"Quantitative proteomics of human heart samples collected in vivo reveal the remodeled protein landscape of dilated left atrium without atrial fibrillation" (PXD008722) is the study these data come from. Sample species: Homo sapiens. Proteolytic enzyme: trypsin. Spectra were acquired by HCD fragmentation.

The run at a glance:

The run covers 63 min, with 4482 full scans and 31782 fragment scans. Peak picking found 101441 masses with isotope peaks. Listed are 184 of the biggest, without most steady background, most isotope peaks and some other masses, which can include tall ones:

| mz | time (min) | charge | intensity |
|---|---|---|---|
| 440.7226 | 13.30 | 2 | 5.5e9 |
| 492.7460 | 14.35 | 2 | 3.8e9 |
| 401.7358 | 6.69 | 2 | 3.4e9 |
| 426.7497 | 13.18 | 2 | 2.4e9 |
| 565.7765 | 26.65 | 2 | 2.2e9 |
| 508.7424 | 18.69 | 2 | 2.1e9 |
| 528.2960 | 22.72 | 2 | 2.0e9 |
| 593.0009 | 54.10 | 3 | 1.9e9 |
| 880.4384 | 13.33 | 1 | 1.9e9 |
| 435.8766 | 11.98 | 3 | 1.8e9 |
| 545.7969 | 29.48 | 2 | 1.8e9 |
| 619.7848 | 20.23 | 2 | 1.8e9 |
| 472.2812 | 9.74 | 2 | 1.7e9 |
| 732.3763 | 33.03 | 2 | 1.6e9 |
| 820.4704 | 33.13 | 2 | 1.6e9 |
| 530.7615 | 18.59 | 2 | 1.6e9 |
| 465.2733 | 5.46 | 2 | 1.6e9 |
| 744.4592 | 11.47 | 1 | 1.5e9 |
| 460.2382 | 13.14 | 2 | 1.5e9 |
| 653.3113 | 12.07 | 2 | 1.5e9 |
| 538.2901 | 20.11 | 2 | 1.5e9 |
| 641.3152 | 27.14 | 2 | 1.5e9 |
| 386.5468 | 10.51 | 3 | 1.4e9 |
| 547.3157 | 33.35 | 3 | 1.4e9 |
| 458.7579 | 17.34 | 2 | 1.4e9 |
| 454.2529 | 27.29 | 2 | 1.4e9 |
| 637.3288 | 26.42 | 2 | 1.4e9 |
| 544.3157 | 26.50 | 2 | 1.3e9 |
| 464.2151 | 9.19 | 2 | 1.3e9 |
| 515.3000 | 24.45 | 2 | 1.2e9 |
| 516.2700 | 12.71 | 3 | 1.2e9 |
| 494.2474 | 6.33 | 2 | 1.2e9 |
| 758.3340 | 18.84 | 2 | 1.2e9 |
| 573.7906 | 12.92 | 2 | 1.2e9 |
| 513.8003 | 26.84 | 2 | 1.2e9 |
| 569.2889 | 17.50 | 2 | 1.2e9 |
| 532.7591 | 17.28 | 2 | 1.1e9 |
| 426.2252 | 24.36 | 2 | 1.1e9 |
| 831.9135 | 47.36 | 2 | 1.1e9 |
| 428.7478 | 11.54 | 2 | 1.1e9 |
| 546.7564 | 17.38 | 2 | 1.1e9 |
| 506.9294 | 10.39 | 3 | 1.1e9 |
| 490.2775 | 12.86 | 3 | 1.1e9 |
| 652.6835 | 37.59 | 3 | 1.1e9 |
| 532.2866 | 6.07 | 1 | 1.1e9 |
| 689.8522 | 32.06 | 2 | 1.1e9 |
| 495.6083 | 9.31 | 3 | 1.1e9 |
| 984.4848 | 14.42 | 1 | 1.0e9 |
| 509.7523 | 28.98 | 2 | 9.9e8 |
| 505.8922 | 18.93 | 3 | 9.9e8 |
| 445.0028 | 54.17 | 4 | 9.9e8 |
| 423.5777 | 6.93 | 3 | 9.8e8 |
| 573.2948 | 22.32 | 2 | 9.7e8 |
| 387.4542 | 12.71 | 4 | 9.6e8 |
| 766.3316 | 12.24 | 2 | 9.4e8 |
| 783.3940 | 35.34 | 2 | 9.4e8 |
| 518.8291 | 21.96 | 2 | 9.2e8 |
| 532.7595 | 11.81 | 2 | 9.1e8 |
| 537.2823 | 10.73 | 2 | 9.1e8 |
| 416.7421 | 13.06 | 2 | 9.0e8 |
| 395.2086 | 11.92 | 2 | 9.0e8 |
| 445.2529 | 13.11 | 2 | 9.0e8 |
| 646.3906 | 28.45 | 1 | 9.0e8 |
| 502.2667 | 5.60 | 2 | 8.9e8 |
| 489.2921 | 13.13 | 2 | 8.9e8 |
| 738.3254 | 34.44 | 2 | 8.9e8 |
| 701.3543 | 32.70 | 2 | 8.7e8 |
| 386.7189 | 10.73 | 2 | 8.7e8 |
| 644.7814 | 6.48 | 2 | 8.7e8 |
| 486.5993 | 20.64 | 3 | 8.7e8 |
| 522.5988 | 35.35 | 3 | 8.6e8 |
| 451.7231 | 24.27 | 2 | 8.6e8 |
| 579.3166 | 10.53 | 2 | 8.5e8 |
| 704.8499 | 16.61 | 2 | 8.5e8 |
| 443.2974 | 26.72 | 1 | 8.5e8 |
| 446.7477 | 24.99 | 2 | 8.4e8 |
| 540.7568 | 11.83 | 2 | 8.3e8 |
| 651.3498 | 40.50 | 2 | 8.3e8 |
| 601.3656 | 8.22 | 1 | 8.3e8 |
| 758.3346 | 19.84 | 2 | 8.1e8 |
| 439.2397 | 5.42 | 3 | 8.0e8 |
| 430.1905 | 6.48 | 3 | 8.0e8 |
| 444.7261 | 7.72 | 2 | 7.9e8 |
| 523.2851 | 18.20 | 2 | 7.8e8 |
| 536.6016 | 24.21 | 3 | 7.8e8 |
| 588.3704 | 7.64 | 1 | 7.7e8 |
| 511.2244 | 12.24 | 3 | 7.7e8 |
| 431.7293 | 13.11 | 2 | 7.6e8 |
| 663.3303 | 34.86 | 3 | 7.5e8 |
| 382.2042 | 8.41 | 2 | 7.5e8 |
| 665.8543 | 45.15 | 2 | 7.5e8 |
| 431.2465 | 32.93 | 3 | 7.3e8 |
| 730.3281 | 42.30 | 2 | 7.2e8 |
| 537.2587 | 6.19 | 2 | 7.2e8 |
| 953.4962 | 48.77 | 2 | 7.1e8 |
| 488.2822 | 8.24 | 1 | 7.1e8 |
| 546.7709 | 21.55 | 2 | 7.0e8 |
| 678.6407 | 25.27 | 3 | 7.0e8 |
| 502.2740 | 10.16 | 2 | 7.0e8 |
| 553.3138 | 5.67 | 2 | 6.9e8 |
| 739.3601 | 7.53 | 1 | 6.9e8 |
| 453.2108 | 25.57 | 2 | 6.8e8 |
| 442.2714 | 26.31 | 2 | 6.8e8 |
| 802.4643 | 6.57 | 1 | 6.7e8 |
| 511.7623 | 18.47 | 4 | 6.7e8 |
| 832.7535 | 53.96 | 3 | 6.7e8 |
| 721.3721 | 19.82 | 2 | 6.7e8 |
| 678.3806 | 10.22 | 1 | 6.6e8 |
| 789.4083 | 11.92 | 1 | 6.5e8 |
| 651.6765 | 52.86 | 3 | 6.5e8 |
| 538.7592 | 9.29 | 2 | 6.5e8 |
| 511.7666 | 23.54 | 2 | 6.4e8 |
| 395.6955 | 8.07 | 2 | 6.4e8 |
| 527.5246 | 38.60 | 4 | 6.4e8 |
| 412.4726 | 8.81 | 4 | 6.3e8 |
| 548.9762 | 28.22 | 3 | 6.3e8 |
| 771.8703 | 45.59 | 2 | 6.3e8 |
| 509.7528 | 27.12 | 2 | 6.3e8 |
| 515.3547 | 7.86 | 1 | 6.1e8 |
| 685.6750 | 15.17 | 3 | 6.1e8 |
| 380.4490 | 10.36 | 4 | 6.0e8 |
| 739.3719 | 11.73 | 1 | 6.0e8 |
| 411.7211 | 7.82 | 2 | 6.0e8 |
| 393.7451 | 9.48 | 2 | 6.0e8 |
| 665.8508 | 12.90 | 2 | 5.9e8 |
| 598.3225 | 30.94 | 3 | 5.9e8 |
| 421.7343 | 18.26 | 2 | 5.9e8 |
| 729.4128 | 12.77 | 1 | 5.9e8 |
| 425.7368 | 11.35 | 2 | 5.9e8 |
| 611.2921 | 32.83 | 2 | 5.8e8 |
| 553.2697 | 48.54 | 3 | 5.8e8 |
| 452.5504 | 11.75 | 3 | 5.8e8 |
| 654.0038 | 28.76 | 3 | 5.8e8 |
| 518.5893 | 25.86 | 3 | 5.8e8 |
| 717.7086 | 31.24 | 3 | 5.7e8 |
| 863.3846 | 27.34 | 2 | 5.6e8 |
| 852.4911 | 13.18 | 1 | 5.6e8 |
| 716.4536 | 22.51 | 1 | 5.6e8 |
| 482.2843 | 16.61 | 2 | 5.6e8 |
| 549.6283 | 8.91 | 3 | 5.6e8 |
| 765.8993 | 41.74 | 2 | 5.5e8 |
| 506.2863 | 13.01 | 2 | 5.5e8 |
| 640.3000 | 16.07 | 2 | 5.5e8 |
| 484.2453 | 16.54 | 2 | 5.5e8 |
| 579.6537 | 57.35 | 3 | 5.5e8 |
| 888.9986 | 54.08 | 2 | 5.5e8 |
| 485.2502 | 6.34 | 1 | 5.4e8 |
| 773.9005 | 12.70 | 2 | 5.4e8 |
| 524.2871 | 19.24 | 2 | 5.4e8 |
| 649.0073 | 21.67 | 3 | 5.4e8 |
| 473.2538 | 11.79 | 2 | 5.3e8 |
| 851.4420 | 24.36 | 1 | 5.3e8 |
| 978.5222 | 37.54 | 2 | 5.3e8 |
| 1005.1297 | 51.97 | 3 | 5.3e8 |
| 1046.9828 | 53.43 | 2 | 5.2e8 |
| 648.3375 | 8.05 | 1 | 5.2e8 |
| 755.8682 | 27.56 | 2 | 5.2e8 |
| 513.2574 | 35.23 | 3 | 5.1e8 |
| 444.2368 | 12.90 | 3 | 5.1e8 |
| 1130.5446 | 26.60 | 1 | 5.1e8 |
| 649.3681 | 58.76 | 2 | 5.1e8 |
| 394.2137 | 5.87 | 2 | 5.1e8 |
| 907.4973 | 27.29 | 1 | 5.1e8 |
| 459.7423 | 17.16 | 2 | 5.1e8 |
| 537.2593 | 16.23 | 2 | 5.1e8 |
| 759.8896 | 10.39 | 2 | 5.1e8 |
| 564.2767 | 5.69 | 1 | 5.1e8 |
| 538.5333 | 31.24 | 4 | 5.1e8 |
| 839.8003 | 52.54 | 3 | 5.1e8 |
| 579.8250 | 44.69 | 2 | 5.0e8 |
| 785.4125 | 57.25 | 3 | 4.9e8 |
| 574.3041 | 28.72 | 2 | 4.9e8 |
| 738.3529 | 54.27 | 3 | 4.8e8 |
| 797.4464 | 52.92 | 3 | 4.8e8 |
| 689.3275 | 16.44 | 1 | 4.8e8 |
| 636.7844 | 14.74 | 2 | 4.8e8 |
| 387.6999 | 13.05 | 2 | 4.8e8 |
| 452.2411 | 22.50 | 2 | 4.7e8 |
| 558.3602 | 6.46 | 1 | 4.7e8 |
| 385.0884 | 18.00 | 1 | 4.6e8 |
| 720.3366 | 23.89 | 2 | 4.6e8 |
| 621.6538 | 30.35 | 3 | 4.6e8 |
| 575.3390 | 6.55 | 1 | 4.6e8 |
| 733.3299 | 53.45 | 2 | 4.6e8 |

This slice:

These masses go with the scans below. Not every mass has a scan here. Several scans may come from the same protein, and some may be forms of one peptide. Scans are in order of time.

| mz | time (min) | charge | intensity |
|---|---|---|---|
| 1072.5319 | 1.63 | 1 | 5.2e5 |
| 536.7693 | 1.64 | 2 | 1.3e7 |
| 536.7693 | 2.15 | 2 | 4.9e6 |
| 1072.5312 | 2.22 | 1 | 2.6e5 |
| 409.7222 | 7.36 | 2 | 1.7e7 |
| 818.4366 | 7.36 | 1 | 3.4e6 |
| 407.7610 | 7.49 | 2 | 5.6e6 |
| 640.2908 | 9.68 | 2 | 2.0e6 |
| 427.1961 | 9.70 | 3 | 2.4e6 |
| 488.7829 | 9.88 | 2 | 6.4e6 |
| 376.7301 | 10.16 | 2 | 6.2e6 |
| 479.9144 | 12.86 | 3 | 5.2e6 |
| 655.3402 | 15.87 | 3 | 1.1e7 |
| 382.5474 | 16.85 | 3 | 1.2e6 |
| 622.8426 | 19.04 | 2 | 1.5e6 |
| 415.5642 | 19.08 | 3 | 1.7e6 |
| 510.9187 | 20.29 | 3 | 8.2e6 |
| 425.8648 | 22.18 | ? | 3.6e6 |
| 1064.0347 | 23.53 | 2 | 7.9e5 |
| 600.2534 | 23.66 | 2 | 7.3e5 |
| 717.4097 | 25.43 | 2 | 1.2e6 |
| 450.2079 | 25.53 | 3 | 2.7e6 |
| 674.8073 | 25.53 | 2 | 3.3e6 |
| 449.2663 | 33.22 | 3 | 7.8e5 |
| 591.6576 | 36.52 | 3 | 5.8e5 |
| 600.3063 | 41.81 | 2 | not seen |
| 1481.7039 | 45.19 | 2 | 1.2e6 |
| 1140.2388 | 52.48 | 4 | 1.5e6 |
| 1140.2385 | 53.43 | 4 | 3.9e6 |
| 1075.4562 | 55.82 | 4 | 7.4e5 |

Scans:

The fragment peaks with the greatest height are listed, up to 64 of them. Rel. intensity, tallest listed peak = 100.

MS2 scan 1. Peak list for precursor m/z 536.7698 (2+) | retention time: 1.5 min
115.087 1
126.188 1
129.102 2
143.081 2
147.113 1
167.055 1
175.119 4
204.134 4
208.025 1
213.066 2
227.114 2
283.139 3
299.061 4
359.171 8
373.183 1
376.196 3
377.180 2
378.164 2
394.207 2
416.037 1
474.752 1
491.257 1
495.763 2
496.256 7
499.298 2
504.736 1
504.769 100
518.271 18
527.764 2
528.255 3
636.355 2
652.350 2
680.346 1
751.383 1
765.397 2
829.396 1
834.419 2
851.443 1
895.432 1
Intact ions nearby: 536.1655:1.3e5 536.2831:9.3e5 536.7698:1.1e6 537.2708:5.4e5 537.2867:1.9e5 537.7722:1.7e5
Call: SREHGIAM(+15.99)R
Chance of being right: 0.90
From: COX assembly mitochondrial protein 2 homolog (CMC2, Q9NRP2)
Identified fragments: y1 = 175.119, b2-NH3 = 227.114, b3 = 373.183, b7 2+ = 376.196, y5-CH4SO = 499.298, prec-CH4SO 2+ = 504.769, prec-H2O 2+ = 527.764, prec-NH3 2+ = 528.255, y6-CH4SO = 636.355, a6 = 652.350, b6 = 680.346, b7 = 751.383, y7-CH4SO = 765.397, y7 = 829.396, b8-CH4SO = 834.419

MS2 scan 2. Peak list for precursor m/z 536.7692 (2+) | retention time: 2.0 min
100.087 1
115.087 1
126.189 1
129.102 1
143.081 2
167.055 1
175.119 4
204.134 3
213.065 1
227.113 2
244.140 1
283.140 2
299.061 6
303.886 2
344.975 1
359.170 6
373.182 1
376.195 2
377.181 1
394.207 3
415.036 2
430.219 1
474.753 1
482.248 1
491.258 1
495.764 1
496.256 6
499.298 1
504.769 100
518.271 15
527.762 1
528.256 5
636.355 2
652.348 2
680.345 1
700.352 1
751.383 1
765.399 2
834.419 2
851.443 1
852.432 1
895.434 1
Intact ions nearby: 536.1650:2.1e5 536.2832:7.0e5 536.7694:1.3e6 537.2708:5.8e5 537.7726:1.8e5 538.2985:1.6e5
Same precursor as scan 1. Shared peaks include that scan's b3, b6, b7, b7 2+ and y1.
Call: SREHGIAM(+15.99)R
Chance of being right: 0.90
From: COX assembly mitochondrial protein 2 homolog (CMC2, Q9NRP2)
Identified fragments: y1 = 175.119, b2-NH3 = 227.113, b2 = 244.140, b3 = 373.182, b7 2+ = 376.195, y5-CH4SO = 499.298, prec-CH4SO 2+ = 504.769, prec-H2O 2+ = 527.762, prec-NH3 2+ = 528.256, y6-CH4SO = 636.355, a6 = 652.348, b6 = 680.345, y6 = 700.352, b7 = 751.383, y7-CH4SO = 765.399, b8-CH4SO = 834.419

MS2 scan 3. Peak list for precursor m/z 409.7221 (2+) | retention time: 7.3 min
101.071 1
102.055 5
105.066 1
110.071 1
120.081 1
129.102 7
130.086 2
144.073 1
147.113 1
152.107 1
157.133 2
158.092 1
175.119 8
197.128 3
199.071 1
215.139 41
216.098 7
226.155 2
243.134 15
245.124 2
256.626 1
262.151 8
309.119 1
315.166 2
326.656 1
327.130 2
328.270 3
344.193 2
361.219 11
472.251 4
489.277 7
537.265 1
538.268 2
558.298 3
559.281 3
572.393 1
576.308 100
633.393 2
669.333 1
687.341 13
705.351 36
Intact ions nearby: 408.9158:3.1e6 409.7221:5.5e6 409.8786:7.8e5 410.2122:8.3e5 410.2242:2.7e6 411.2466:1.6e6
Call: LESQVSR
Chance of being right: 0.99
From: Isoform 4 of Leucine-rich repeat flightless-interacting protein 1 (LRRFIP1, Q32MZ4-4)
Identified fragments: Q immonium = 101.071, E immonium = 102.055, y1-NH3 = 158.092, y1 = 175.119, a2 = 215.139, SQ internal = 216.098, b2 = 243.134, y2-NH3 = 245.124, y2 = 262.151, SQV internal = 315.166, y3-NH3 = 344.193, y3 = 361.219, y4-NH3 = 472.251, y4 = 489.277, y5-H2O = 558.298, y5-NH3 = 559.281, y5 = 576.308, y6-H2O = 687.341, y6 = 705.351

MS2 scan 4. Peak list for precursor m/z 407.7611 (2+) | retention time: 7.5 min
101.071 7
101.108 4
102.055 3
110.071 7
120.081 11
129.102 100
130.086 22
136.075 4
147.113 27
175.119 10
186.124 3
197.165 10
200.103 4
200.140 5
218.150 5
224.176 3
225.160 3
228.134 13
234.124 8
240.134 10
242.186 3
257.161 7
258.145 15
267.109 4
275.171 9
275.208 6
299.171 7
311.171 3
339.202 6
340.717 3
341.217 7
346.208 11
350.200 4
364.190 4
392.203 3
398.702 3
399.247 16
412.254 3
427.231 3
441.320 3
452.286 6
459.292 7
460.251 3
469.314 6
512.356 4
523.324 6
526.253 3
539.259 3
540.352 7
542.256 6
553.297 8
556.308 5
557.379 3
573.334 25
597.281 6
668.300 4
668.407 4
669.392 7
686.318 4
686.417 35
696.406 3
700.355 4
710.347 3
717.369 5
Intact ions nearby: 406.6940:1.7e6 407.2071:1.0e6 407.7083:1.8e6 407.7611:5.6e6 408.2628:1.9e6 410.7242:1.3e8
Call: KLNLAQK
Chance of being right: 0.99
From: NEDD8 ultimate buster 1 (NUB1, Q9Y5A7)
Identified fragments: Q immonium = 101.071, a1 = 101.108, y1-H2O = 129.102, y1-NH3 = 130.086, y1 = 147.113, AQ internal = 200.103, LN-CO internal = 200.140, b2-H2O = 224.176, b2-NH3 = 225.160, LN internal = 228.134, b2 = 242.186, y2-H2O = 257.161, y2-NH3 = 258.145, y2 = 275.171, NLA internal = 299.171, b3-NH3 = 339.202, LNL internal = 341.217, y3 = 346.208, prec-NH3 2+ = 399.247, LNLA internal = 412.254, NLAQ internal = 427.231, a4 = 441.320, b4-NH3 = 452.286, y4 = 459.292, b4 = 469.314, a5 = 512.356, b5-NH3 = 523.324, b5 = 540.352, y5-NH3 = 556.308, y5 = 573.334, b6 = 668.407, y6-NH3 = 669.392, y6 = 686.417

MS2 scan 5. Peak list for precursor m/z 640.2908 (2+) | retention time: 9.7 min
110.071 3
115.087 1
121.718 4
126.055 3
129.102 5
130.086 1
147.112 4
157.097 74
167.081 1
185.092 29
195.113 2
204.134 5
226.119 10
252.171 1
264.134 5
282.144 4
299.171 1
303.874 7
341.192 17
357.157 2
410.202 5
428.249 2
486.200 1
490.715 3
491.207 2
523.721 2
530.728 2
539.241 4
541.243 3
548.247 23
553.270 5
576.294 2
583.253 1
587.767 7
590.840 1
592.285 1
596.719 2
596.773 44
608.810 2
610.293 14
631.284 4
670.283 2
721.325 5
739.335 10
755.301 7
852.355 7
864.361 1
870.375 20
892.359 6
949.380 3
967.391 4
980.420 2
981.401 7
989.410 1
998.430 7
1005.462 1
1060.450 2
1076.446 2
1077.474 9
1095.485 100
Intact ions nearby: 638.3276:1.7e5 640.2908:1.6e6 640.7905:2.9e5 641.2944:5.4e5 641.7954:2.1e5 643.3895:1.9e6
Call: SPPQMEGPDHGK
Chance of being right: 0.99
From: Nicotinamide/nicotinic acid mononucleotide adenylyltransferase 3 (NMNAT3, Q96T66)
Identified fragments: H immonium = 110.071, y1-H2O = 129.102, y1-NH3 = 130.086, y1 = 147.112, a2 = 157.097, b2-H2O = 167.081, b2 = 185.092, PP internal = 195.113, y2 = 204.134, PQ internal = 226.119, b3-H2O = 264.134, b3 = 282.144, y3 = 341.192, PQM internal = 357.157, b4 = 410.202, PQME internal = 486.200, y9-H2O 2+ = 490.715, y9-NH3 2+ = 491.207, y10-H2O 2+ = 539.241, b5 = 541.243, y10 2+ = 548.247, y5 = 553.270, PPQME internal = 583.253, y11-H2O 2+ = 587.767, y6-H2O = 592.285, y11 2+ = 596.773, y6 = 610.293, prec-H2O 2+ = 631.284, b6 = 670.283, y7-H2O = 721.325, y7 = 739.335, y8 = 870.375, y9-H2O = 980.420, y9-NH3 = 981.401, y9 = 998.430, b10 = 1076.446, y10-H2O = 1077.474, y10 = 1095.485

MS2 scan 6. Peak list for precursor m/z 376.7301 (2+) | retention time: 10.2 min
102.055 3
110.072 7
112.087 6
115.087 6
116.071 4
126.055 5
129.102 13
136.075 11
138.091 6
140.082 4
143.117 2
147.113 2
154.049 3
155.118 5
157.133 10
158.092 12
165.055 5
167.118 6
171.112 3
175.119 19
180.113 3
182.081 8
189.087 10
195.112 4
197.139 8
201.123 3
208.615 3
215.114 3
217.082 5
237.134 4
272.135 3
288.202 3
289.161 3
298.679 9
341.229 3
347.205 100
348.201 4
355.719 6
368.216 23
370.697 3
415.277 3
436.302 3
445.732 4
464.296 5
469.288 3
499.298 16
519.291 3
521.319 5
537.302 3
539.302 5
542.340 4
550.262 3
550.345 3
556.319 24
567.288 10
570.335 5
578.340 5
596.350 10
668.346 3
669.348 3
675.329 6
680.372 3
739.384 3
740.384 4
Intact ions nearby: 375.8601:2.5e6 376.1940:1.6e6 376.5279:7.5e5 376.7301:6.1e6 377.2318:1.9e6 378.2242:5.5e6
Call: RPPLGGR
Chance of being right: 0.99
From: Scavenger receptor class F member 1 (SCARF1, Q14162)
Identified fragments: R-NH3 immonium = 112.087, y1-NH3 = 158.092, y1 = 175.119, y2-NH3 = 215.114, b2-NH3 = 237.134, y3-NH3 = 272.135, y3 = 289.161, y6 2+ = 298.679, prec-NH3 2+ = 368.216, a4 = 436.302, b4 = 464.296, y5 = 499.298, b5 = 521.319, a6 = 550.345, b6 = 578.340, y6 = 596.350

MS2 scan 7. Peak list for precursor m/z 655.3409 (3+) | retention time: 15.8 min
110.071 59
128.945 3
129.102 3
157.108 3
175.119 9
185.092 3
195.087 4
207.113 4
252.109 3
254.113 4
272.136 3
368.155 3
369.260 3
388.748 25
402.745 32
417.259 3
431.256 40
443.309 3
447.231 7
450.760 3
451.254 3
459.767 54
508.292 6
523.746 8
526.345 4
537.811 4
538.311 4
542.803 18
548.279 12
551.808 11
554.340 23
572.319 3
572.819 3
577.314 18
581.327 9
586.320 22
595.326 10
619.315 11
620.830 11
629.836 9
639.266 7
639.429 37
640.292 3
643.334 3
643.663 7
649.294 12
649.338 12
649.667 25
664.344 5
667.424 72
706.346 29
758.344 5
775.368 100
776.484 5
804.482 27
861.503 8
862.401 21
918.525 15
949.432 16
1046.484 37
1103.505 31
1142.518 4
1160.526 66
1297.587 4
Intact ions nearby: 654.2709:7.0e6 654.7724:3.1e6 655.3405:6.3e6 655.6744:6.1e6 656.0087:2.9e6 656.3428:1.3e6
Call: no reliable match

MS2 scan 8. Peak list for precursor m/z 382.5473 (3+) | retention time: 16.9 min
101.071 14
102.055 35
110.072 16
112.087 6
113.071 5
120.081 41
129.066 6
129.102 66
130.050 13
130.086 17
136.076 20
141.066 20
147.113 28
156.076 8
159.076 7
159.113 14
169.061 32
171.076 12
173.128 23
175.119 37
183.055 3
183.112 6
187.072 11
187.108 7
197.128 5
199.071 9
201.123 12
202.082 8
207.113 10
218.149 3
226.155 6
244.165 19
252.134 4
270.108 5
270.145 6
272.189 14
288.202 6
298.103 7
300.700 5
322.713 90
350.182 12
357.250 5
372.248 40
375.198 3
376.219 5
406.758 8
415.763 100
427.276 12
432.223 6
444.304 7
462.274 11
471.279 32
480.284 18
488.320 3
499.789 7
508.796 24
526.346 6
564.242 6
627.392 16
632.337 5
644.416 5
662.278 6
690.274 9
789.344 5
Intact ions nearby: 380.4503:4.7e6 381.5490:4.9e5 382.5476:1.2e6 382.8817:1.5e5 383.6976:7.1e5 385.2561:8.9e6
Call: EGESVTVLRR
Chance of being right: 0.99
From: RelA-associated inhibitor (PPP1R13L, Q8WUF5)
Identified fragments: a1 = 102.055, R-NH3 immonium = 112.087, a2 = 159.076, SV-CO internal = 159.113, b2-H2O = 169.061, VT-CO internal = 173.128, y1 = 175.119, VT-H2O internal = 183.112, b2 = 187.072, SV internal = 187.108, VT internal = 201.123, y4 2+ = 272.189, b3-H2O = 298.103, y5 2+ = 322.713, y6 2+ = 372.248, y7-H2O 2+ = 406.758, y7 2+ = 415.763, y3-NH3 = 427.276, y3 = 444.304, y8-H2O 2+ = 471.279, y8 2+ = 480.284, y9-H2O 2+ = 499.789, y9 2+ = 508.796, y4-NH3 = 526.346, y5-NH3 = 627.392, y5 = 644.416

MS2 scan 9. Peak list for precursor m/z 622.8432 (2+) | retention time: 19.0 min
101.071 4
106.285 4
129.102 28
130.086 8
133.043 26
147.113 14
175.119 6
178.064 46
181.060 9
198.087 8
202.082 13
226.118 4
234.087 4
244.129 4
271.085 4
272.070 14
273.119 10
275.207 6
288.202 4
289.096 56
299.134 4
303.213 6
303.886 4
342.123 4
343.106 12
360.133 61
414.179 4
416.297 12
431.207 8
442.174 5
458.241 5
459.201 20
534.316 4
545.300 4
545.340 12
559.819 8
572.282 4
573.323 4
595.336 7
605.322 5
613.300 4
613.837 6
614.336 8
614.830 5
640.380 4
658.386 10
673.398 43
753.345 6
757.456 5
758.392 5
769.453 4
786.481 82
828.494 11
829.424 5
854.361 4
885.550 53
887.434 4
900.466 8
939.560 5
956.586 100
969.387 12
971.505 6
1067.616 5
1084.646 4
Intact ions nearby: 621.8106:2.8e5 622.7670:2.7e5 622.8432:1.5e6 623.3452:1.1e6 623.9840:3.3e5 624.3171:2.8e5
Call: C(+57.02)QAVIQELRK
Chance of being right: 0.99
From: Cx9C motif-containing protein 4 (CMC4, P56277)
Identified fragments: Q immonium = 101.071, y1-H2O = 129.102, y1-NH3 = 130.086, a1 = 133.043, y1 = 147.113, b2-H2O = 271.085, b2-NH3 = 272.070, b2 = 289.096, y2 = 303.213, b3-H2O = 342.123, b3-NH3 = 343.106, b3 = 360.133, y3 = 416.297, a4 = 431.207, b4-NH3 = 442.174, b4 = 459.201, y9-NH3 2+ = 534.316, y4 = 545.340, b5 = 572.282, prec-H2O 2+ = 613.837, prec-H2O 2+ M+1 = 614.336, y5 = 673.398, y6-NH3 = 769.453, y6 = 786.481, y7 = 885.550, y8-NH3 = 939.560, y8 = 956.586, y9-NH3 = 1067.616, y9 = 1084.646

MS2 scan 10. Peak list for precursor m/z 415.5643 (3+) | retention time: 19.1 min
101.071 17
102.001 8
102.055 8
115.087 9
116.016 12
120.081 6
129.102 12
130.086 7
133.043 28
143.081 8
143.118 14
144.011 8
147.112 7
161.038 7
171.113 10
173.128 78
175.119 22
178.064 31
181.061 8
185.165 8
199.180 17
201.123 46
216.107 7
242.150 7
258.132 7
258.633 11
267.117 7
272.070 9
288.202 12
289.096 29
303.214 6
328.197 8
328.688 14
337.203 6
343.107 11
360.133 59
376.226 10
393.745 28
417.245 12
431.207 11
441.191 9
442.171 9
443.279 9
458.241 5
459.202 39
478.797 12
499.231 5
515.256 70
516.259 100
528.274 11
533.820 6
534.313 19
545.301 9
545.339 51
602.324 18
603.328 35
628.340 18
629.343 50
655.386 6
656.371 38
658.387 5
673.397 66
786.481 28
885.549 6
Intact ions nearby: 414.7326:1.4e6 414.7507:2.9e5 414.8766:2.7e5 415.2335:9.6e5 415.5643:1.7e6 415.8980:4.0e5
The same neutral mass as scan 9, in a different charge state and at about the same time. Shared peaks include that scan's b3, b4, y1, y2, y4, y5, y6 and y7.
Call: C(+57.02)QAVIQELRK
Chance of being right: 0.99
From: Cx9C motif-containing protein 4 (CMC4, P56277)
Identified fragments: Q immonium = 101.071, E immonium = 102.055, y1-H2O = 129.102, y1-NH3 = 130.086, a1 = 133.043, AV-CO internal = 143.118, y1 = 147.112, AV internal = 171.113, IQ internal = 242.150, b2-NH3 = 272.070, b2 = 289.096, y2 = 303.214, y5-H2O 2+ = 328.197, y5-NH3 2+ = 328.688, y5 2+ = 337.203, b3-NH3 = 343.107, b3 = 360.133, y6 2+ = 393.745, a4 = 431.207, b4-H2O = 441.191, b4-NH3 = 442.171, y7 2+ = 443.279, b4 = 459.202, y8 2+ = 478.797, y9-H2O 2+ = 533.820, y9-NH3 2+ = 534.313, y4 = 545.339, y5-H2O = 655.386, y5-NH3 = 656.371, y5 = 673.397, y6 = 786.481, y7 = 885.549

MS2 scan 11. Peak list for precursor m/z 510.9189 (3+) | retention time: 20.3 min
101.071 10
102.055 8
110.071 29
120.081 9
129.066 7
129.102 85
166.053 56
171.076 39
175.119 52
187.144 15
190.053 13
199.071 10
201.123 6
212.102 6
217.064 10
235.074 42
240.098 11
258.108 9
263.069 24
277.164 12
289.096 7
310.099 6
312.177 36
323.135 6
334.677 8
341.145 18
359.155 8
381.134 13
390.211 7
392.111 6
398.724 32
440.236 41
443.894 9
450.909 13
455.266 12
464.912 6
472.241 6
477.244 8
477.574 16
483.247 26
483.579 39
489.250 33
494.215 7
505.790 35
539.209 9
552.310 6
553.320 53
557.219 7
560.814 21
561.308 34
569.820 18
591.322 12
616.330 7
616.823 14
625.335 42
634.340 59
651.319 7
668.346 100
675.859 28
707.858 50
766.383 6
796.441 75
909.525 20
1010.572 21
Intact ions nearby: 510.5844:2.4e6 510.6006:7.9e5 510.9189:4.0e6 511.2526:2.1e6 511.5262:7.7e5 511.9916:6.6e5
Call: no reliable match

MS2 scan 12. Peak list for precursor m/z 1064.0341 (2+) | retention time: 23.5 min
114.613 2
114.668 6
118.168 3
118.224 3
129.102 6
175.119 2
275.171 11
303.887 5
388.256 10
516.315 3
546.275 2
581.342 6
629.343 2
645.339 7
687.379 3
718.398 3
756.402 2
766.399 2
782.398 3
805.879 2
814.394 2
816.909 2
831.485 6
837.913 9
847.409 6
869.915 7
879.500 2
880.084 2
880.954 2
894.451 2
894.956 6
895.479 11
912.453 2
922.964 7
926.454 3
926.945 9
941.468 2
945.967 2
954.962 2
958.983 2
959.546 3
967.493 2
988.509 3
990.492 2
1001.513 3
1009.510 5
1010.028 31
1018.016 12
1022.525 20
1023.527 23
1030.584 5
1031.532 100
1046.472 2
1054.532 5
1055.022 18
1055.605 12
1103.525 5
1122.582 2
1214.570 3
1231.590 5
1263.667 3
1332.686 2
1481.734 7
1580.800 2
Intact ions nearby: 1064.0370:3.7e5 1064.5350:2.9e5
Call: unassigned

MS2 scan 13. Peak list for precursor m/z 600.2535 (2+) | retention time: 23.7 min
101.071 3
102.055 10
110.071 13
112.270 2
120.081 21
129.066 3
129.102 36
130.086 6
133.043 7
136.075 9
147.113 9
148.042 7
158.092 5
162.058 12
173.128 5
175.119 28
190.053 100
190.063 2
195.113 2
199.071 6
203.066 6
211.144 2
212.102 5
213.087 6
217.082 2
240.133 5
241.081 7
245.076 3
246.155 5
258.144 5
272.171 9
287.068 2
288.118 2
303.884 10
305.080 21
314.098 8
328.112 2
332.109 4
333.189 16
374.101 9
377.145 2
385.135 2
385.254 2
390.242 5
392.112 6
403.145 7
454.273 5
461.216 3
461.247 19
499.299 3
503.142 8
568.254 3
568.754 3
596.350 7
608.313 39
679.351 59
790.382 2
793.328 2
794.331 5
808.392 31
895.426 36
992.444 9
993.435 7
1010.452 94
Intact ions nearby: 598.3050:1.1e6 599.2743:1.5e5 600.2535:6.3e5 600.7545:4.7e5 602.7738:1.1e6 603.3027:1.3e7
Call: (+42.01)-M(+15.99)DSEAFQSAR
Chance of being right: 0.99
From: RelA-associated inhibitor (PPP1R13L, Q8WUF5)
Identified fragments: Q immonium = 101.071, E immonium = 102.055, F immonium = 120.081, y1-NH3 = 158.092, a1 = 162.058, y1 = 175.119, b1 = 190.053, SE-H2O internal = 199.071, DS internal = 203.066, SE internal = 217.082, b2-CH4SO = 241.081, y2 = 246.155, b2-H2O = 287.068, SEA internal = 288.118, b2 = 305.080, DSE-H2O internal = 314.098, b3-CH4SO = 328.112, DSE internal = 332.109, y3 = 333.189, b3-H2O = 374.101, b3 = 392.112, DSEA internal = 403.145, y4 = 461.247, b4-H2O = 503.142, prec-CH4SO 2+ = 568.254, prec-CH4SO 2+ M+1 = 568.754, y5 = 608.313, y6 = 679.351, y7-H2O = 790.382, y7 = 808.392, y8 = 895.426, y9-H2O = 992.444, y9 = 1010.452

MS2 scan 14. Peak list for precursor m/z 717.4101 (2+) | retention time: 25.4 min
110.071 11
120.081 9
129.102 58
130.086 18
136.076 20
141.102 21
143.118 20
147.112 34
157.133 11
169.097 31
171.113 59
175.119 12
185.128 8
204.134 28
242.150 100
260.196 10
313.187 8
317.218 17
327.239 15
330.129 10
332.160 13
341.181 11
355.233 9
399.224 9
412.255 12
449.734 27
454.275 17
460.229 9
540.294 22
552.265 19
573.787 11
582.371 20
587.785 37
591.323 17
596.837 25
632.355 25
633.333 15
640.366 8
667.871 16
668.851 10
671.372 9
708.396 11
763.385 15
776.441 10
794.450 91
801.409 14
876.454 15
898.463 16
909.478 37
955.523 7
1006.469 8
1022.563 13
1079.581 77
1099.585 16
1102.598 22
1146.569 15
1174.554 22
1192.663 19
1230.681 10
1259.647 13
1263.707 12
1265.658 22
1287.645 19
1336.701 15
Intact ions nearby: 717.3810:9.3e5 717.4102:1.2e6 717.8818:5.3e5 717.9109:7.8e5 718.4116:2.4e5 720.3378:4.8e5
Call: VAALGLDPDKHLGK
Chance of being right: 0.99
From: Diphthine--ammonia ligase (DPH6, Q7L8W6)
Identified fragments: H immonium = 110.071, y1-H2O = 129.102, y1-NH3 = 130.086, a2 = 143.118, y1 = 147.112, AL-CO internal = 157.133, b2 = 171.113, AL internal = 185.128, y2 = 204.134, b3 = 242.150, AALG internal = 313.187, y3 = 317.218, a4 = 327.239, PDK internal = 341.181, b4 = 355.233, LGLD internal = 399.224, b5 = 412.255, y4 = 454.275, y10 2+ = 540.294, y5 = 582.371, PDKHL internal = 591.323, y11 2+ = 596.837, y12 2+ = 632.355, b7 = 640.366, y13 2+ = 667.871, prec-H2O 2+ = 708.396, y7-H2O = 776.441, y7 = 794.450, y8 = 909.478, y9 = 1022.563, y10 = 1079.581, b11-H2O = 1099.585, y11 = 1192.663, b12 = 1230.681, y12 = 1263.707

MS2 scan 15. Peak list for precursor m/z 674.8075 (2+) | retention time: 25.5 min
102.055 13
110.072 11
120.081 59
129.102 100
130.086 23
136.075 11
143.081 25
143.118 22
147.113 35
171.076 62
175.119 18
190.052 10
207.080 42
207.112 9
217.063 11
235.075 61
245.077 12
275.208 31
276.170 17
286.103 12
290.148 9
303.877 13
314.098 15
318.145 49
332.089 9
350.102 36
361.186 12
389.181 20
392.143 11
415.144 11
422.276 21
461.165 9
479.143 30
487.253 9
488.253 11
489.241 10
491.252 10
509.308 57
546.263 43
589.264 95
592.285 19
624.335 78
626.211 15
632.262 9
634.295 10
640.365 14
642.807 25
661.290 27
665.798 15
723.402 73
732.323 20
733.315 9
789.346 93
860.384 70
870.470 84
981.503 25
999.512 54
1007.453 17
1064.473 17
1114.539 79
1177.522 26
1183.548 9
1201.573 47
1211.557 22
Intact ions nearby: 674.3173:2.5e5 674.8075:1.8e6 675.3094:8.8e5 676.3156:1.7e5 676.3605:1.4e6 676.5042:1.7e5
Call: M(+15.99)SDEFVDSFKK
Chance of being right: 0.99
From: Bcl2-associated agonist of cell death (BAD, Q92934)
Identified fragments: E immonium = 102.055, F immonium = 120.081, y1-H2O = 129.102, y1-NH3 = 130.086, y1 = 147.113, b2-CH4SO = 171.076, a2 = 207.080, b2-H2O = 217.063, b2 = 235.075, DE internal = 245.077, y2 = 275.208, FK internal = 276.170, b3-CH4SO = 286.103, b3-H2O = 332.089, b3 = 350.102, DEF internal = 392.143, b4-CH4SO = 415.144, y3 = 422.276, b4 = 479.143, y8-H2O 2+ = 491.252, y4 = 509.308, y10-H2O 2+ = 592.285, y5 = 624.335, b5 = 626.211, prec-CH4SO 2+ = 642.807, prec-H2O 2+ = 665.798, y6 = 723.402, y7 = 870.470, y8-H2O = 981.503, y8 = 999.512, y9 = 1114.539, y10 = 1201.573

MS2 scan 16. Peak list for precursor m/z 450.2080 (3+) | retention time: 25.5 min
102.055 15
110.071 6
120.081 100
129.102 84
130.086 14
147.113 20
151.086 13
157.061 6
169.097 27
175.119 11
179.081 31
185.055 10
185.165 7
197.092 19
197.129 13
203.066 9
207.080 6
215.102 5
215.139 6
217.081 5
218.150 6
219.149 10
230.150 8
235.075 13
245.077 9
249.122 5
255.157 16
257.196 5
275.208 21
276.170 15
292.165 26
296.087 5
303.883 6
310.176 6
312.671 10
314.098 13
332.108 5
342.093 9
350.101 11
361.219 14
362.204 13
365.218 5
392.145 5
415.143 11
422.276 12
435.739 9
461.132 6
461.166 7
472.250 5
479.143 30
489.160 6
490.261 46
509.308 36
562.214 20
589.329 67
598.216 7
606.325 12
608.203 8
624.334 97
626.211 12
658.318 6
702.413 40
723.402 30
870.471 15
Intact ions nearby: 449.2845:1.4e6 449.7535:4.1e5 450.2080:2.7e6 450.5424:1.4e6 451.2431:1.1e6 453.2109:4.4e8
The same neutral mass as scan 15, in a different charge state and at about the same time. Shared peaks include that scan's b5, y1, y2, y3, y4, y5, y6 and y7.
Call: M(+15.99)SDEFVDSFKK
Chance of being right: 0.99
From: Bcl2-associated agonist of cell death (BAD, Q92934)
Identified fragments: E immonium = 102.055, F immonium = 120.081, y1-H2O = 129.102, y1-NH3 = 130.086, y1 = 147.113, SD-H2O internal = 185.055, SD internal = 203.066, a2 = 207.080, VD internal = 215.102, DE-CO internal = 217.081, b2 = 235.075, DE internal = 245.077, y4 2+ = 255.157, y2-H2O = 257.196, y2 = 275.208, FK internal = 276.170, y5 2+ = 312.671, SDE-H2O internal = 314.098, SDE internal = 332.108, b3 = 350.101, y6 2+ = 362.204, DEF internal = 392.145, b4-CH4SO = 415.143, y3 = 422.276, y7 2+ = 435.739, b4-H2O = 461.132, b4 = 479.143, y4 = 509.308, b5-CH4SO = 562.214, a5 = 598.216, y5-H2O = 606.325, b5-H2O = 608.203, y5 = 624.334, b5 = 626.211, y6 = 723.402, y7 = 870.471

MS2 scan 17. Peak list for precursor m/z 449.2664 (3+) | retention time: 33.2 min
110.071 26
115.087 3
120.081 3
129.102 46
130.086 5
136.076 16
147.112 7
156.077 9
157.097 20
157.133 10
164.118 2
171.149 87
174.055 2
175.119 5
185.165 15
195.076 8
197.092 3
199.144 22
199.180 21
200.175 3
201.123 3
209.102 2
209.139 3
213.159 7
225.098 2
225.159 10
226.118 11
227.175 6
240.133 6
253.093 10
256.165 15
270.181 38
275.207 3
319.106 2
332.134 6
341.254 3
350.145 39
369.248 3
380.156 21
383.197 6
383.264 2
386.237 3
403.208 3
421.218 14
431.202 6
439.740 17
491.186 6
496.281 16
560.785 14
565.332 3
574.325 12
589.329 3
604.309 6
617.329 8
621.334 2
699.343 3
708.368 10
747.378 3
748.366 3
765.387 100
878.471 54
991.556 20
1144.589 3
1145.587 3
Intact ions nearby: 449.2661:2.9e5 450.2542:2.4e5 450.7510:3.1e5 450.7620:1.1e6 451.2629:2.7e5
Call: VVGVLLGSW(+31.99)QKK
Chance of being right: 0.90
From: 26S proteasome non-ATPase regulatory subunit 7 (PSMD7, P51665)
Identified fragments: y1-H2O = 129.102, y1-NH3 = 130.086, y1 = 147.112, VG internal = 157.097, a2 = 171.149, VL-CO internal = 185.165, b2 = 199.144, LL-CO internal = 199.180, VL internal = 213.159, LL internal = 227.175, b3 = 256.165, GVL internal = 270.181, y2 = 275.207, VGVL internal = 369.248, y6 2+ = 383.197, GVLL internal = 383.264, y3-NH3 = 386.237, y7 2+ = 439.740, GSW(+31.99)Q internal = 491.186, y8 2+ = 496.281, y10 2+ = 574.325, y4-NH3 = 604.309, y4 = 621.334, y5 = 708.368, y6-H2O = 747.378, y6-NH3 = 748.366, y6 = 765.387, y7 = 878.471, y8 = 991.556

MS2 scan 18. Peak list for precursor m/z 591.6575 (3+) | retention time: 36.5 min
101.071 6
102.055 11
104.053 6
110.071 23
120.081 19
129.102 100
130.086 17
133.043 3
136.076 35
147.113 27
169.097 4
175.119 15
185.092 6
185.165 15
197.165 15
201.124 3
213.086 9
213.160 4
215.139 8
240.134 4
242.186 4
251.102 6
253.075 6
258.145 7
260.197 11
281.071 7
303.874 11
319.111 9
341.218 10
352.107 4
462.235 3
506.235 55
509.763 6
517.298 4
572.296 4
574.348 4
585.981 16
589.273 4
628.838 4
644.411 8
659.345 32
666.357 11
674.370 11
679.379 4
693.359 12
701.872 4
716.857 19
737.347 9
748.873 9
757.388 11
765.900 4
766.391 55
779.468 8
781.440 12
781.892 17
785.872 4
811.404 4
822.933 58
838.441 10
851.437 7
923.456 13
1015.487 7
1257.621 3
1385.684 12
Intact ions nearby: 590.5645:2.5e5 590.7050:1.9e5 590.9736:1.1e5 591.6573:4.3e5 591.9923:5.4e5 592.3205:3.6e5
Call: KLVDEREC(+57.02)LLEQIK
Chance of being right: 0.99
From: Isoform 4 of Leucine-rich repeat flightless-interacting protein 1 (LRRFIP1, Q32MZ4-4)
Identified fragments: Q immonium = 101.071, E immonium = 102.055, y1-H2O = 129.102, y1-NH3 = 130.086, C(cam) immonium = 133.043, y1 = 147.113, b2 = 242.186, y2 = 260.197, y4 = 517.298, b9 2+ = 572.296, prec-NH3 3+ = 585.981, b10 2+ = 628.838, y10 2+ = 659.345, b11 2+ = 693.359, y11 2+ = 716.857, b12-NH3 2+ = 748.873, b12 2+ = 757.388, y12 2+ = 766.391, y13 2+ = 822.933

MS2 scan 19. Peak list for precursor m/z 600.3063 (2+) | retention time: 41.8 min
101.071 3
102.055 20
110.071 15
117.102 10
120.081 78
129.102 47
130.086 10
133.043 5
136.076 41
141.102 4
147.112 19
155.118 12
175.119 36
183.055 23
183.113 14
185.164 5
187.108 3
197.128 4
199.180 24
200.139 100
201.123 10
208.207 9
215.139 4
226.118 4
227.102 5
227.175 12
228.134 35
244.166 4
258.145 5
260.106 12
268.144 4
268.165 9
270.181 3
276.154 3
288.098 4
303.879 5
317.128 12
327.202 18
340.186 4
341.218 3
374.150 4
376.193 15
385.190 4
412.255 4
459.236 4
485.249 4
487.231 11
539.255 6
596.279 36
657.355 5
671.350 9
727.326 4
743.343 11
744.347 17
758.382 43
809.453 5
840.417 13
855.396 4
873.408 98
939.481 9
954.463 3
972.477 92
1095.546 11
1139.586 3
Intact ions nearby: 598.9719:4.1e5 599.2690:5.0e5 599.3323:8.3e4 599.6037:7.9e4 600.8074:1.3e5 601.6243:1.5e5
Call: NLVDSSVYFR
Chance of being right: 0.99
From: BLOC-1-related complex subunit 8 (BORCS8, Q96FH0)
Identified fragments: F immonium = 120.081, Y immonium = 136.076, y1 = 175.119, SV internal = 187.108, a2 = 200.139, b2 = 228.134, b3 = 327.202, y3 = 485.249, y5 = 671.350, y6 = 758.382, y7-H2O = 855.396, y7 = 873.408, y8-H2O = 954.463, y8 = 972.477

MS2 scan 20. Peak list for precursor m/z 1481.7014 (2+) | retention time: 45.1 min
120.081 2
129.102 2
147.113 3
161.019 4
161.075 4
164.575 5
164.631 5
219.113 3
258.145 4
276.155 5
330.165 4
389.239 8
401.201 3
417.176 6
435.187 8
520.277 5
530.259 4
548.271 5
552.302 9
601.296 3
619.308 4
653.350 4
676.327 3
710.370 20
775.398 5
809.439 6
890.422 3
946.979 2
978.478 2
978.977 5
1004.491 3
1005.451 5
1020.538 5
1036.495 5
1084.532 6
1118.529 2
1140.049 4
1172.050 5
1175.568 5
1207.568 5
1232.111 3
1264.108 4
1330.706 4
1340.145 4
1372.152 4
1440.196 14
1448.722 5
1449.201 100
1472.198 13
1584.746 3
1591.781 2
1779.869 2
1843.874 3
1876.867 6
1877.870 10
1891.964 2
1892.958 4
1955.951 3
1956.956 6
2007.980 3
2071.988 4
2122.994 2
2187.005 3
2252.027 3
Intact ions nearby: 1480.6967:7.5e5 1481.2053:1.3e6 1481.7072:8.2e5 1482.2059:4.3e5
Call: FASEIAGVDDLGTTGRGN(+0.98)DM(+15.99)QVGTYIEK isolated at M+1
Chance of being right: 0.80
Alternative assignments: FASEIAGVDDLGTTGRGNDM(+15.99)Q(+0.98)VGTYIEK isolated at M+1, probability 0.05
From: NADH-ubiquinone oxidoreductase 75 kDa subunit, mitochondrial (NDUFS1, P28331)
Identified fragments under the best match: F immonium = 120.081, y1-H2O = 129.102, y1 = 147.113, b2 = 219.113, y2-H2O = 258.145, y2 = 276.155, SEI internal = 330.165, y3 = 389.239, ASEI internal = 401.201, b4-H2O = 417.176, b4 = 435.187, a5 = 520.277, b5-H2O = 530.259, b5 = 548.271, y4 = 552.302, b6-H2O = 601.296, b6 = 619.308, y5 = 653.350, b7 = 676.327, y6 = 710.370, b8 = 775.398, y7 = 809.439, b9 = 890.422, y18 2+ = 978.977, y19-CH4SO 2+ = 1004.491, b10 = 1005.451, y9-CH4SO = 1020.538, y19 2+ = 1036.495, y9 = 1084.532, b11 = 1118.529, y22-CH4SO 2+ = 1140.049, y22 2+ = 1172.050, b12 = 1175.568, y23 2+ = 1207.568, y24-CH4SO 2+ = 1232.111, y24 2+ = 1264.108, y26-CH4SO 2+ = 1340.145, y26 2+ = 1372.152, prec-CH4SO 2+ = 1449.201, prec-H2O 2+ = 1472.198, y14 = 1584.746, y17 = 1843.874, b19 = 1877.870, y18 = 1956.956, y19 = 2071.988, y20-CH4SO = 2122.994, y20 = 2187.005, b22 = 2252.027

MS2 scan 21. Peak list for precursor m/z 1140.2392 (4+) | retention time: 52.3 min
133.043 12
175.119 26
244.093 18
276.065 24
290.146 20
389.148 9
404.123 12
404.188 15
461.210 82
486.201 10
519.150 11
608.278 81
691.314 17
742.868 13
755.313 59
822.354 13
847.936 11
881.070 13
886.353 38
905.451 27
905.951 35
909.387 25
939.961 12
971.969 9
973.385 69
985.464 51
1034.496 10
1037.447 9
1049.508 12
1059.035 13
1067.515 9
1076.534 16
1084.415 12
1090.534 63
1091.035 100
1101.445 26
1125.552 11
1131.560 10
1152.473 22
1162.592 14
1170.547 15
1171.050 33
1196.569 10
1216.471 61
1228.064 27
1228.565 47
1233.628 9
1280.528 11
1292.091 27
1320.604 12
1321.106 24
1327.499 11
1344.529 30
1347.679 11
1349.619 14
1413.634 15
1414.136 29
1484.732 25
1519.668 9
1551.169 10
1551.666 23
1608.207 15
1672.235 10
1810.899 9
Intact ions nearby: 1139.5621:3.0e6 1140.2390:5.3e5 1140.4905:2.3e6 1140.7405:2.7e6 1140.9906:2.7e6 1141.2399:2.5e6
Call: AREGVM(+15.99)EFLLANHPLDC(+57.02)PIC(+57.02)DQGGEC(+57.02)DLQDQSMM(+15.99)FGNDR
Chance of being right: 0.95
From: NADH-ubiquinone oxidoreductase 75 kDa subunit, mitochondrial (NDUFS1, P28331)
Identified fragments: C(cam) immonium = 133.043, y1 = 175.119, DQ internal = 244.093, DC(+57.02) internal = 276.065, y2 = 290.146, LDC(+57.02) internal = 389.148, C(+57.02)DQ internal = 404.123, y3 = 404.188, y4 = 461.210, PLDC(+57.02) internal = 486.201, y5 = 608.278, y6-CH4SO = 691.314, b13 2+ = 742.868, y6 = 755.313, y7-CH4SO = 822.354, b15 2+ = 847.936, y7 = 886.353, b16 2+ = 905.451, b16 2+ M+1 = 905.951, y8-CH4SO = 909.387, y8 = 973.385, b17 2+ = 985.464, y9-CH4SO = 1037.447, b9 = 1049.508, y9-NH3 = 1084.415, b19 2+ = 1090.534, b19 2+ M+1 = 1091.035, y9 = 1101.445, y10-CH4SO = 1152.473, b10 = 1162.592, b20 2+ = 1170.547, b20 2+ M+1 = 1171.050, y10 = 1216.471, b21 2+ = 1228.064, b21 2+ M+1 = 1228.565, b11 = 1233.628, y11-CH4SO = 1280.528, b22 2+ = 1292.091, b23 2+ = 1320.604, b23 2+ M+1 = 1321.106, y11-NH3 = 1327.499, y11 = 1344.529, b12 = 1347.679, b25 2+ = 1413.634, b25 2+ M+1 = 1414.136, b13 = 1484.732, b27 2+ = 1551.169, b27 2+ M+1 = 1551.666

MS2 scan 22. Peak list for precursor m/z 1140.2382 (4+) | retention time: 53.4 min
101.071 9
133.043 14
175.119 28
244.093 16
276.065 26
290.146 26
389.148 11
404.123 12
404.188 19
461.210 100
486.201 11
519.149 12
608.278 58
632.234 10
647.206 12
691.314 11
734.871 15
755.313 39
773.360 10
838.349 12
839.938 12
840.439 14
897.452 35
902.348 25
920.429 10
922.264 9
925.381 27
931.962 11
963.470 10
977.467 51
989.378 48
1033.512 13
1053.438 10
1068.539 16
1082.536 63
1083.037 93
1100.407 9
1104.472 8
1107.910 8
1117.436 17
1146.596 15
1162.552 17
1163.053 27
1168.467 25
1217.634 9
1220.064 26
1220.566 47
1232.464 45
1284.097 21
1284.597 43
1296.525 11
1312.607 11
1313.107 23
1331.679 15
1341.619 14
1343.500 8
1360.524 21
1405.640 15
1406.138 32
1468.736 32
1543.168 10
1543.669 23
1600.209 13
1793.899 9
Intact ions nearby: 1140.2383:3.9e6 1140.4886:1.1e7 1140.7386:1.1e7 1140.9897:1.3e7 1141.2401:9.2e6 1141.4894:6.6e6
Same precursor as scan 21. A modification may sit on another residue here, which would move the fragments between the two sites. The peaks in common include that scan's y1, y2, y3, y4, y5 and y6.
Call: AREGVMEFLLANHPLDC(+57.02)PIC(+57.02)DQGGEC(+57.02)DLQDQSM(+15.99)M(+15.99)FGNDR
Chance of being right: 0.99
From: NADH-ubiquinone oxidoreductase 75 kDa subunit, mitochondrial (NDUFS1, P28331)
Identified fragments: Q immonium = 101.071, C(cam) immonium = 133.043, y1 = 175.119, DQ internal = 244.093, DC(+57.02) internal = 276.065, y2 = 290.146, LDC(+57.02) internal = 389.148, C(+57.02)DQ internal = 404.123, y3 = 404.188, y4 = 461.210, PLDC(+57.02) internal = 486.201, y5 = 608.278, y6-CH4SO = 691.314, b13 2+ = 734.871, y6 = 755.313, b7 = 773.360, y7-CH4SO = 838.349, b15 2+ = 839.938, b15 2+ M+1 = 840.439, b16 2+ = 897.452, y7 = 902.348, b8 = 920.429, y8-CH4SO = 925.381, b17 2+ = 977.467, y8 = 989.378, b9 = 1033.512, y9-CH4SO = 1053.438, b19 2+ = 1082.536, b19 2+ M+1 = 1083.037, y9-NH3 = 1100.407, y9 = 1117.436, b10 = 1146.596, b20 2+ = 1162.552, b20 2+ M+1 = 1163.053, y10-CH4SO = 1168.467, b11 = 1217.634, b21 2+ = 1220.064, b21 2+ M+1 = 1220.566, y10 = 1232.464, b22 2+ = 1284.097, b22 2+ M+1 = 1284.597, y11-CH4SO = 1296.525, b23 2+ = 1312.607, b23 2+ M+1 = 1313.107, b12 = 1331.679, y11-NH3 = 1343.500, y11 = 1360.524, b25 2+ = 1405.640, b25 2+ M+1 = 1406.138, b13 = 1468.736, b27 2+ = 1543.168, b27 2+ M+1 = 1543.669, b16 = 1793.899

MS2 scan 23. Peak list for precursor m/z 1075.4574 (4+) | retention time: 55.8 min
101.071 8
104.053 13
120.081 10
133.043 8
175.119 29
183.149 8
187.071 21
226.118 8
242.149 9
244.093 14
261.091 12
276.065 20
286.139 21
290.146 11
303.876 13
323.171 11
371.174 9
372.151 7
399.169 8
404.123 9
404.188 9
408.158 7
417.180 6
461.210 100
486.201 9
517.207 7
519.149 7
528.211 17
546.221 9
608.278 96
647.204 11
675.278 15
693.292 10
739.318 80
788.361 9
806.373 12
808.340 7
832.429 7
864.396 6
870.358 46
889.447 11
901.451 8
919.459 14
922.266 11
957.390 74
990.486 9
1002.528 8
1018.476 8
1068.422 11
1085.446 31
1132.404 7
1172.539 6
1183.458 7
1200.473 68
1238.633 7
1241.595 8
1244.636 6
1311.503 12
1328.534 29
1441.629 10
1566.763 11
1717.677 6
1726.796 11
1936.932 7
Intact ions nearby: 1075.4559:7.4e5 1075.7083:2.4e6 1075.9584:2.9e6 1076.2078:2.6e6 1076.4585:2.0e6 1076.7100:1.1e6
Compared with scan 22, this peptide measures about 259.12 Da lighter. The peaks in common include that scan's y1, y2, y3, y4 and y5.
Call: EGVMEFLLANHPLDC(+57.02)PIC(+57.02)DQGGEC(+57.02)DLQDQSMMFGNDR
Chance of being right: 0.99
From: NADH-ubiquinone oxidoreductase 75 kDa subunit, mitochondrial (NDUFS1, P28331)
Identified fragments: Q immonium = 101.071, M immonium = 104.053, F immonium = 120.081, C(cam) immonium = 133.043, y1 = 175.119, b2 = 187.071, LQ internal = 242.149, DQ internal = 244.093, ME internal = 261.091, DC(+57.02) internal = 276.065, b3 = 286.139, y2 = 290.146, C(+57.02)PI internal = 371.174, QDQ internal = 372.151, b4-H2O = 399.169, C(+57.02)DQ internal = 404.123, y3 = 404.188, MEF internal = 408.158, b4 = 417.180, y4 = 461.210, PLDC(+57.02) internal = 486.201, IC(+57.02)DQ internal = 517.207, b5-H2O = 528.211, b5 = 546.221, y5 = 608.278, b6-H2O = 675.278, b6 = 693.292, y6 = 739.318, b7-H2O = 788.361, b7 = 806.373, y7 = 870.358, b8-H2O = 901.451, b8 = 919.459, y8 = 957.390, b9 = 990.486, y9-NH3 = 1068.422, y9 = 1085.446, y10-NH3 = 1183.458, y10 = 1200.473, b11 = 1241.595, y11-NH3 = 1311.503, y11 = 1328.534, y12 = 1441.629, b14 = 1566.763, b15 = 1726.796, b17 = 1936.932

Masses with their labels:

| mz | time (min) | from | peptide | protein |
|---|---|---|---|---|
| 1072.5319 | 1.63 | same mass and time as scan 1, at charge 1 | SREHGIAM(+15.99)R | CMC2 |
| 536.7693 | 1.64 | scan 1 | SREHGIAM(+15.99)R | CMC2 |
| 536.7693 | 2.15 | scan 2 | SREHGIAM(+15.99)R | CMC2 |
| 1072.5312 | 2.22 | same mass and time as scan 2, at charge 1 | SREHGIAM(+15.99)R | CMC2 |
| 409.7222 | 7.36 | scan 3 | LESQVSR | LRRFIP1 |
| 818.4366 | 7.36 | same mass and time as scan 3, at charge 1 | LESQVSR | LRRFIP1 |
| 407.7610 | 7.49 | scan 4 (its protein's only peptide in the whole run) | KLNLAQK | NUB1 (rests on one peptide) |
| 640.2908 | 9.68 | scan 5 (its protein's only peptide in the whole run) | SPPQMEGPDHGK | NMNAT3 (rests on one peptide) |
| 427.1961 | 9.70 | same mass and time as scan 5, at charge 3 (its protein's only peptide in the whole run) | SPPQMEGPDHGK | NMNAT3 (rests on one peptide) |
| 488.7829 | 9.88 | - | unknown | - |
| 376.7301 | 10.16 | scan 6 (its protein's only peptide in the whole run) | RPPLGGR | SCARF1 (rests on one peptide) |
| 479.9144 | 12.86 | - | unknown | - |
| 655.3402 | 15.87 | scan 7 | unknown | - |
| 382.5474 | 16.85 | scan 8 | EGESVTVLRR | PPP1R13L |
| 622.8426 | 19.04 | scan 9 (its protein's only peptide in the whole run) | C(+57.02)QAVIQELRK | CMC4 (rests on one peptide) |
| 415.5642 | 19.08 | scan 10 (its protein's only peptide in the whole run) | C(+57.02)QAVIQELRK | CMC4 (rests on one peptide) |
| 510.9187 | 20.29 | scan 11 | unknown | - |
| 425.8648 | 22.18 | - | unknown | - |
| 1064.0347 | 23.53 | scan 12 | unknown | - |
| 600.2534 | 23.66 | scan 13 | (+42.01)-M(+15.99)DSEAFQSAR | PPP1R13L |
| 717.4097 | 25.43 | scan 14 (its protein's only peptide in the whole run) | VAALGLDPDKHLGK | DPH6 (rests on one peptide) |
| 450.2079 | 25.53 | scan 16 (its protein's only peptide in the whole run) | M(+15.99)SDEFVDSFKK | BAD (rests on one peptide) |
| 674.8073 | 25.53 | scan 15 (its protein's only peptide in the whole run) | M(+15.99)SDEFVDSFKK | BAD (rests on one peptide) |
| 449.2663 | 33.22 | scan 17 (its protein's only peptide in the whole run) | VVGVLLGSW(+31.99)QKK | PSMD7 (rests on one peptide) |
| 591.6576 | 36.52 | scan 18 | KLVDEREC(+57.02)LLEQIK | LRRFIP1 |
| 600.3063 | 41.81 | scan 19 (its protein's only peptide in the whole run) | NLVDSSVYFR | BORCS8 (rests on one peptide) |
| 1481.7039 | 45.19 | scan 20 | FASEIAGVDDLGTTGRGN(+0.98)DM(+15.99)QVGTYIEK isolated at M+1 (uncertain) | NDUFS1 |
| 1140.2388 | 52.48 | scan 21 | AREGVM(+15.99)EFLLANHPLDC(+57.02)PIC(+57.02)DQGGEC(+57.02)DLQDQSMM(+15.99)FGNDR | NDUFS1 |
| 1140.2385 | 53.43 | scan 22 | AREGVMEFLLANHPLDC(+57.02)PIC(+57.02)DQGGEC(+57.02)DLQDQSM(+15.99)M(+15.99)FGNDR | NDUFS1 |
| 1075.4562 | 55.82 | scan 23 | EGVMEFLLANHPLDC(+57.02)PIC(+57.02)DQGGEC(+57.02)DLQDQSMMFGNDR | NDUFS1 |

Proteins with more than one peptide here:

- Scans 3 and 18: 2 peptides of Isoform 4 of Leucine-rich repeat flightless-interacting protein 1 (LRRFIP1, Q32MZ4-4). These scans cover residues 492-505 and 573-579 of its 640 residues.
- Scans 8 and 13: 2 peptides of RelA-associated inhibitor (PPP1R13L, Q8WUF5). These scans cover residues 1-10 and 781-790 of its 828 residues.
- Scans 20, 21, 22 and 23: 3 peptides of NADH-ubiquinone oxidoreductase 75 kDa subunit, mitochondrial (NDUFS1, P28331). These scans cover residues 112-150 and 185-212 of its 727 residues.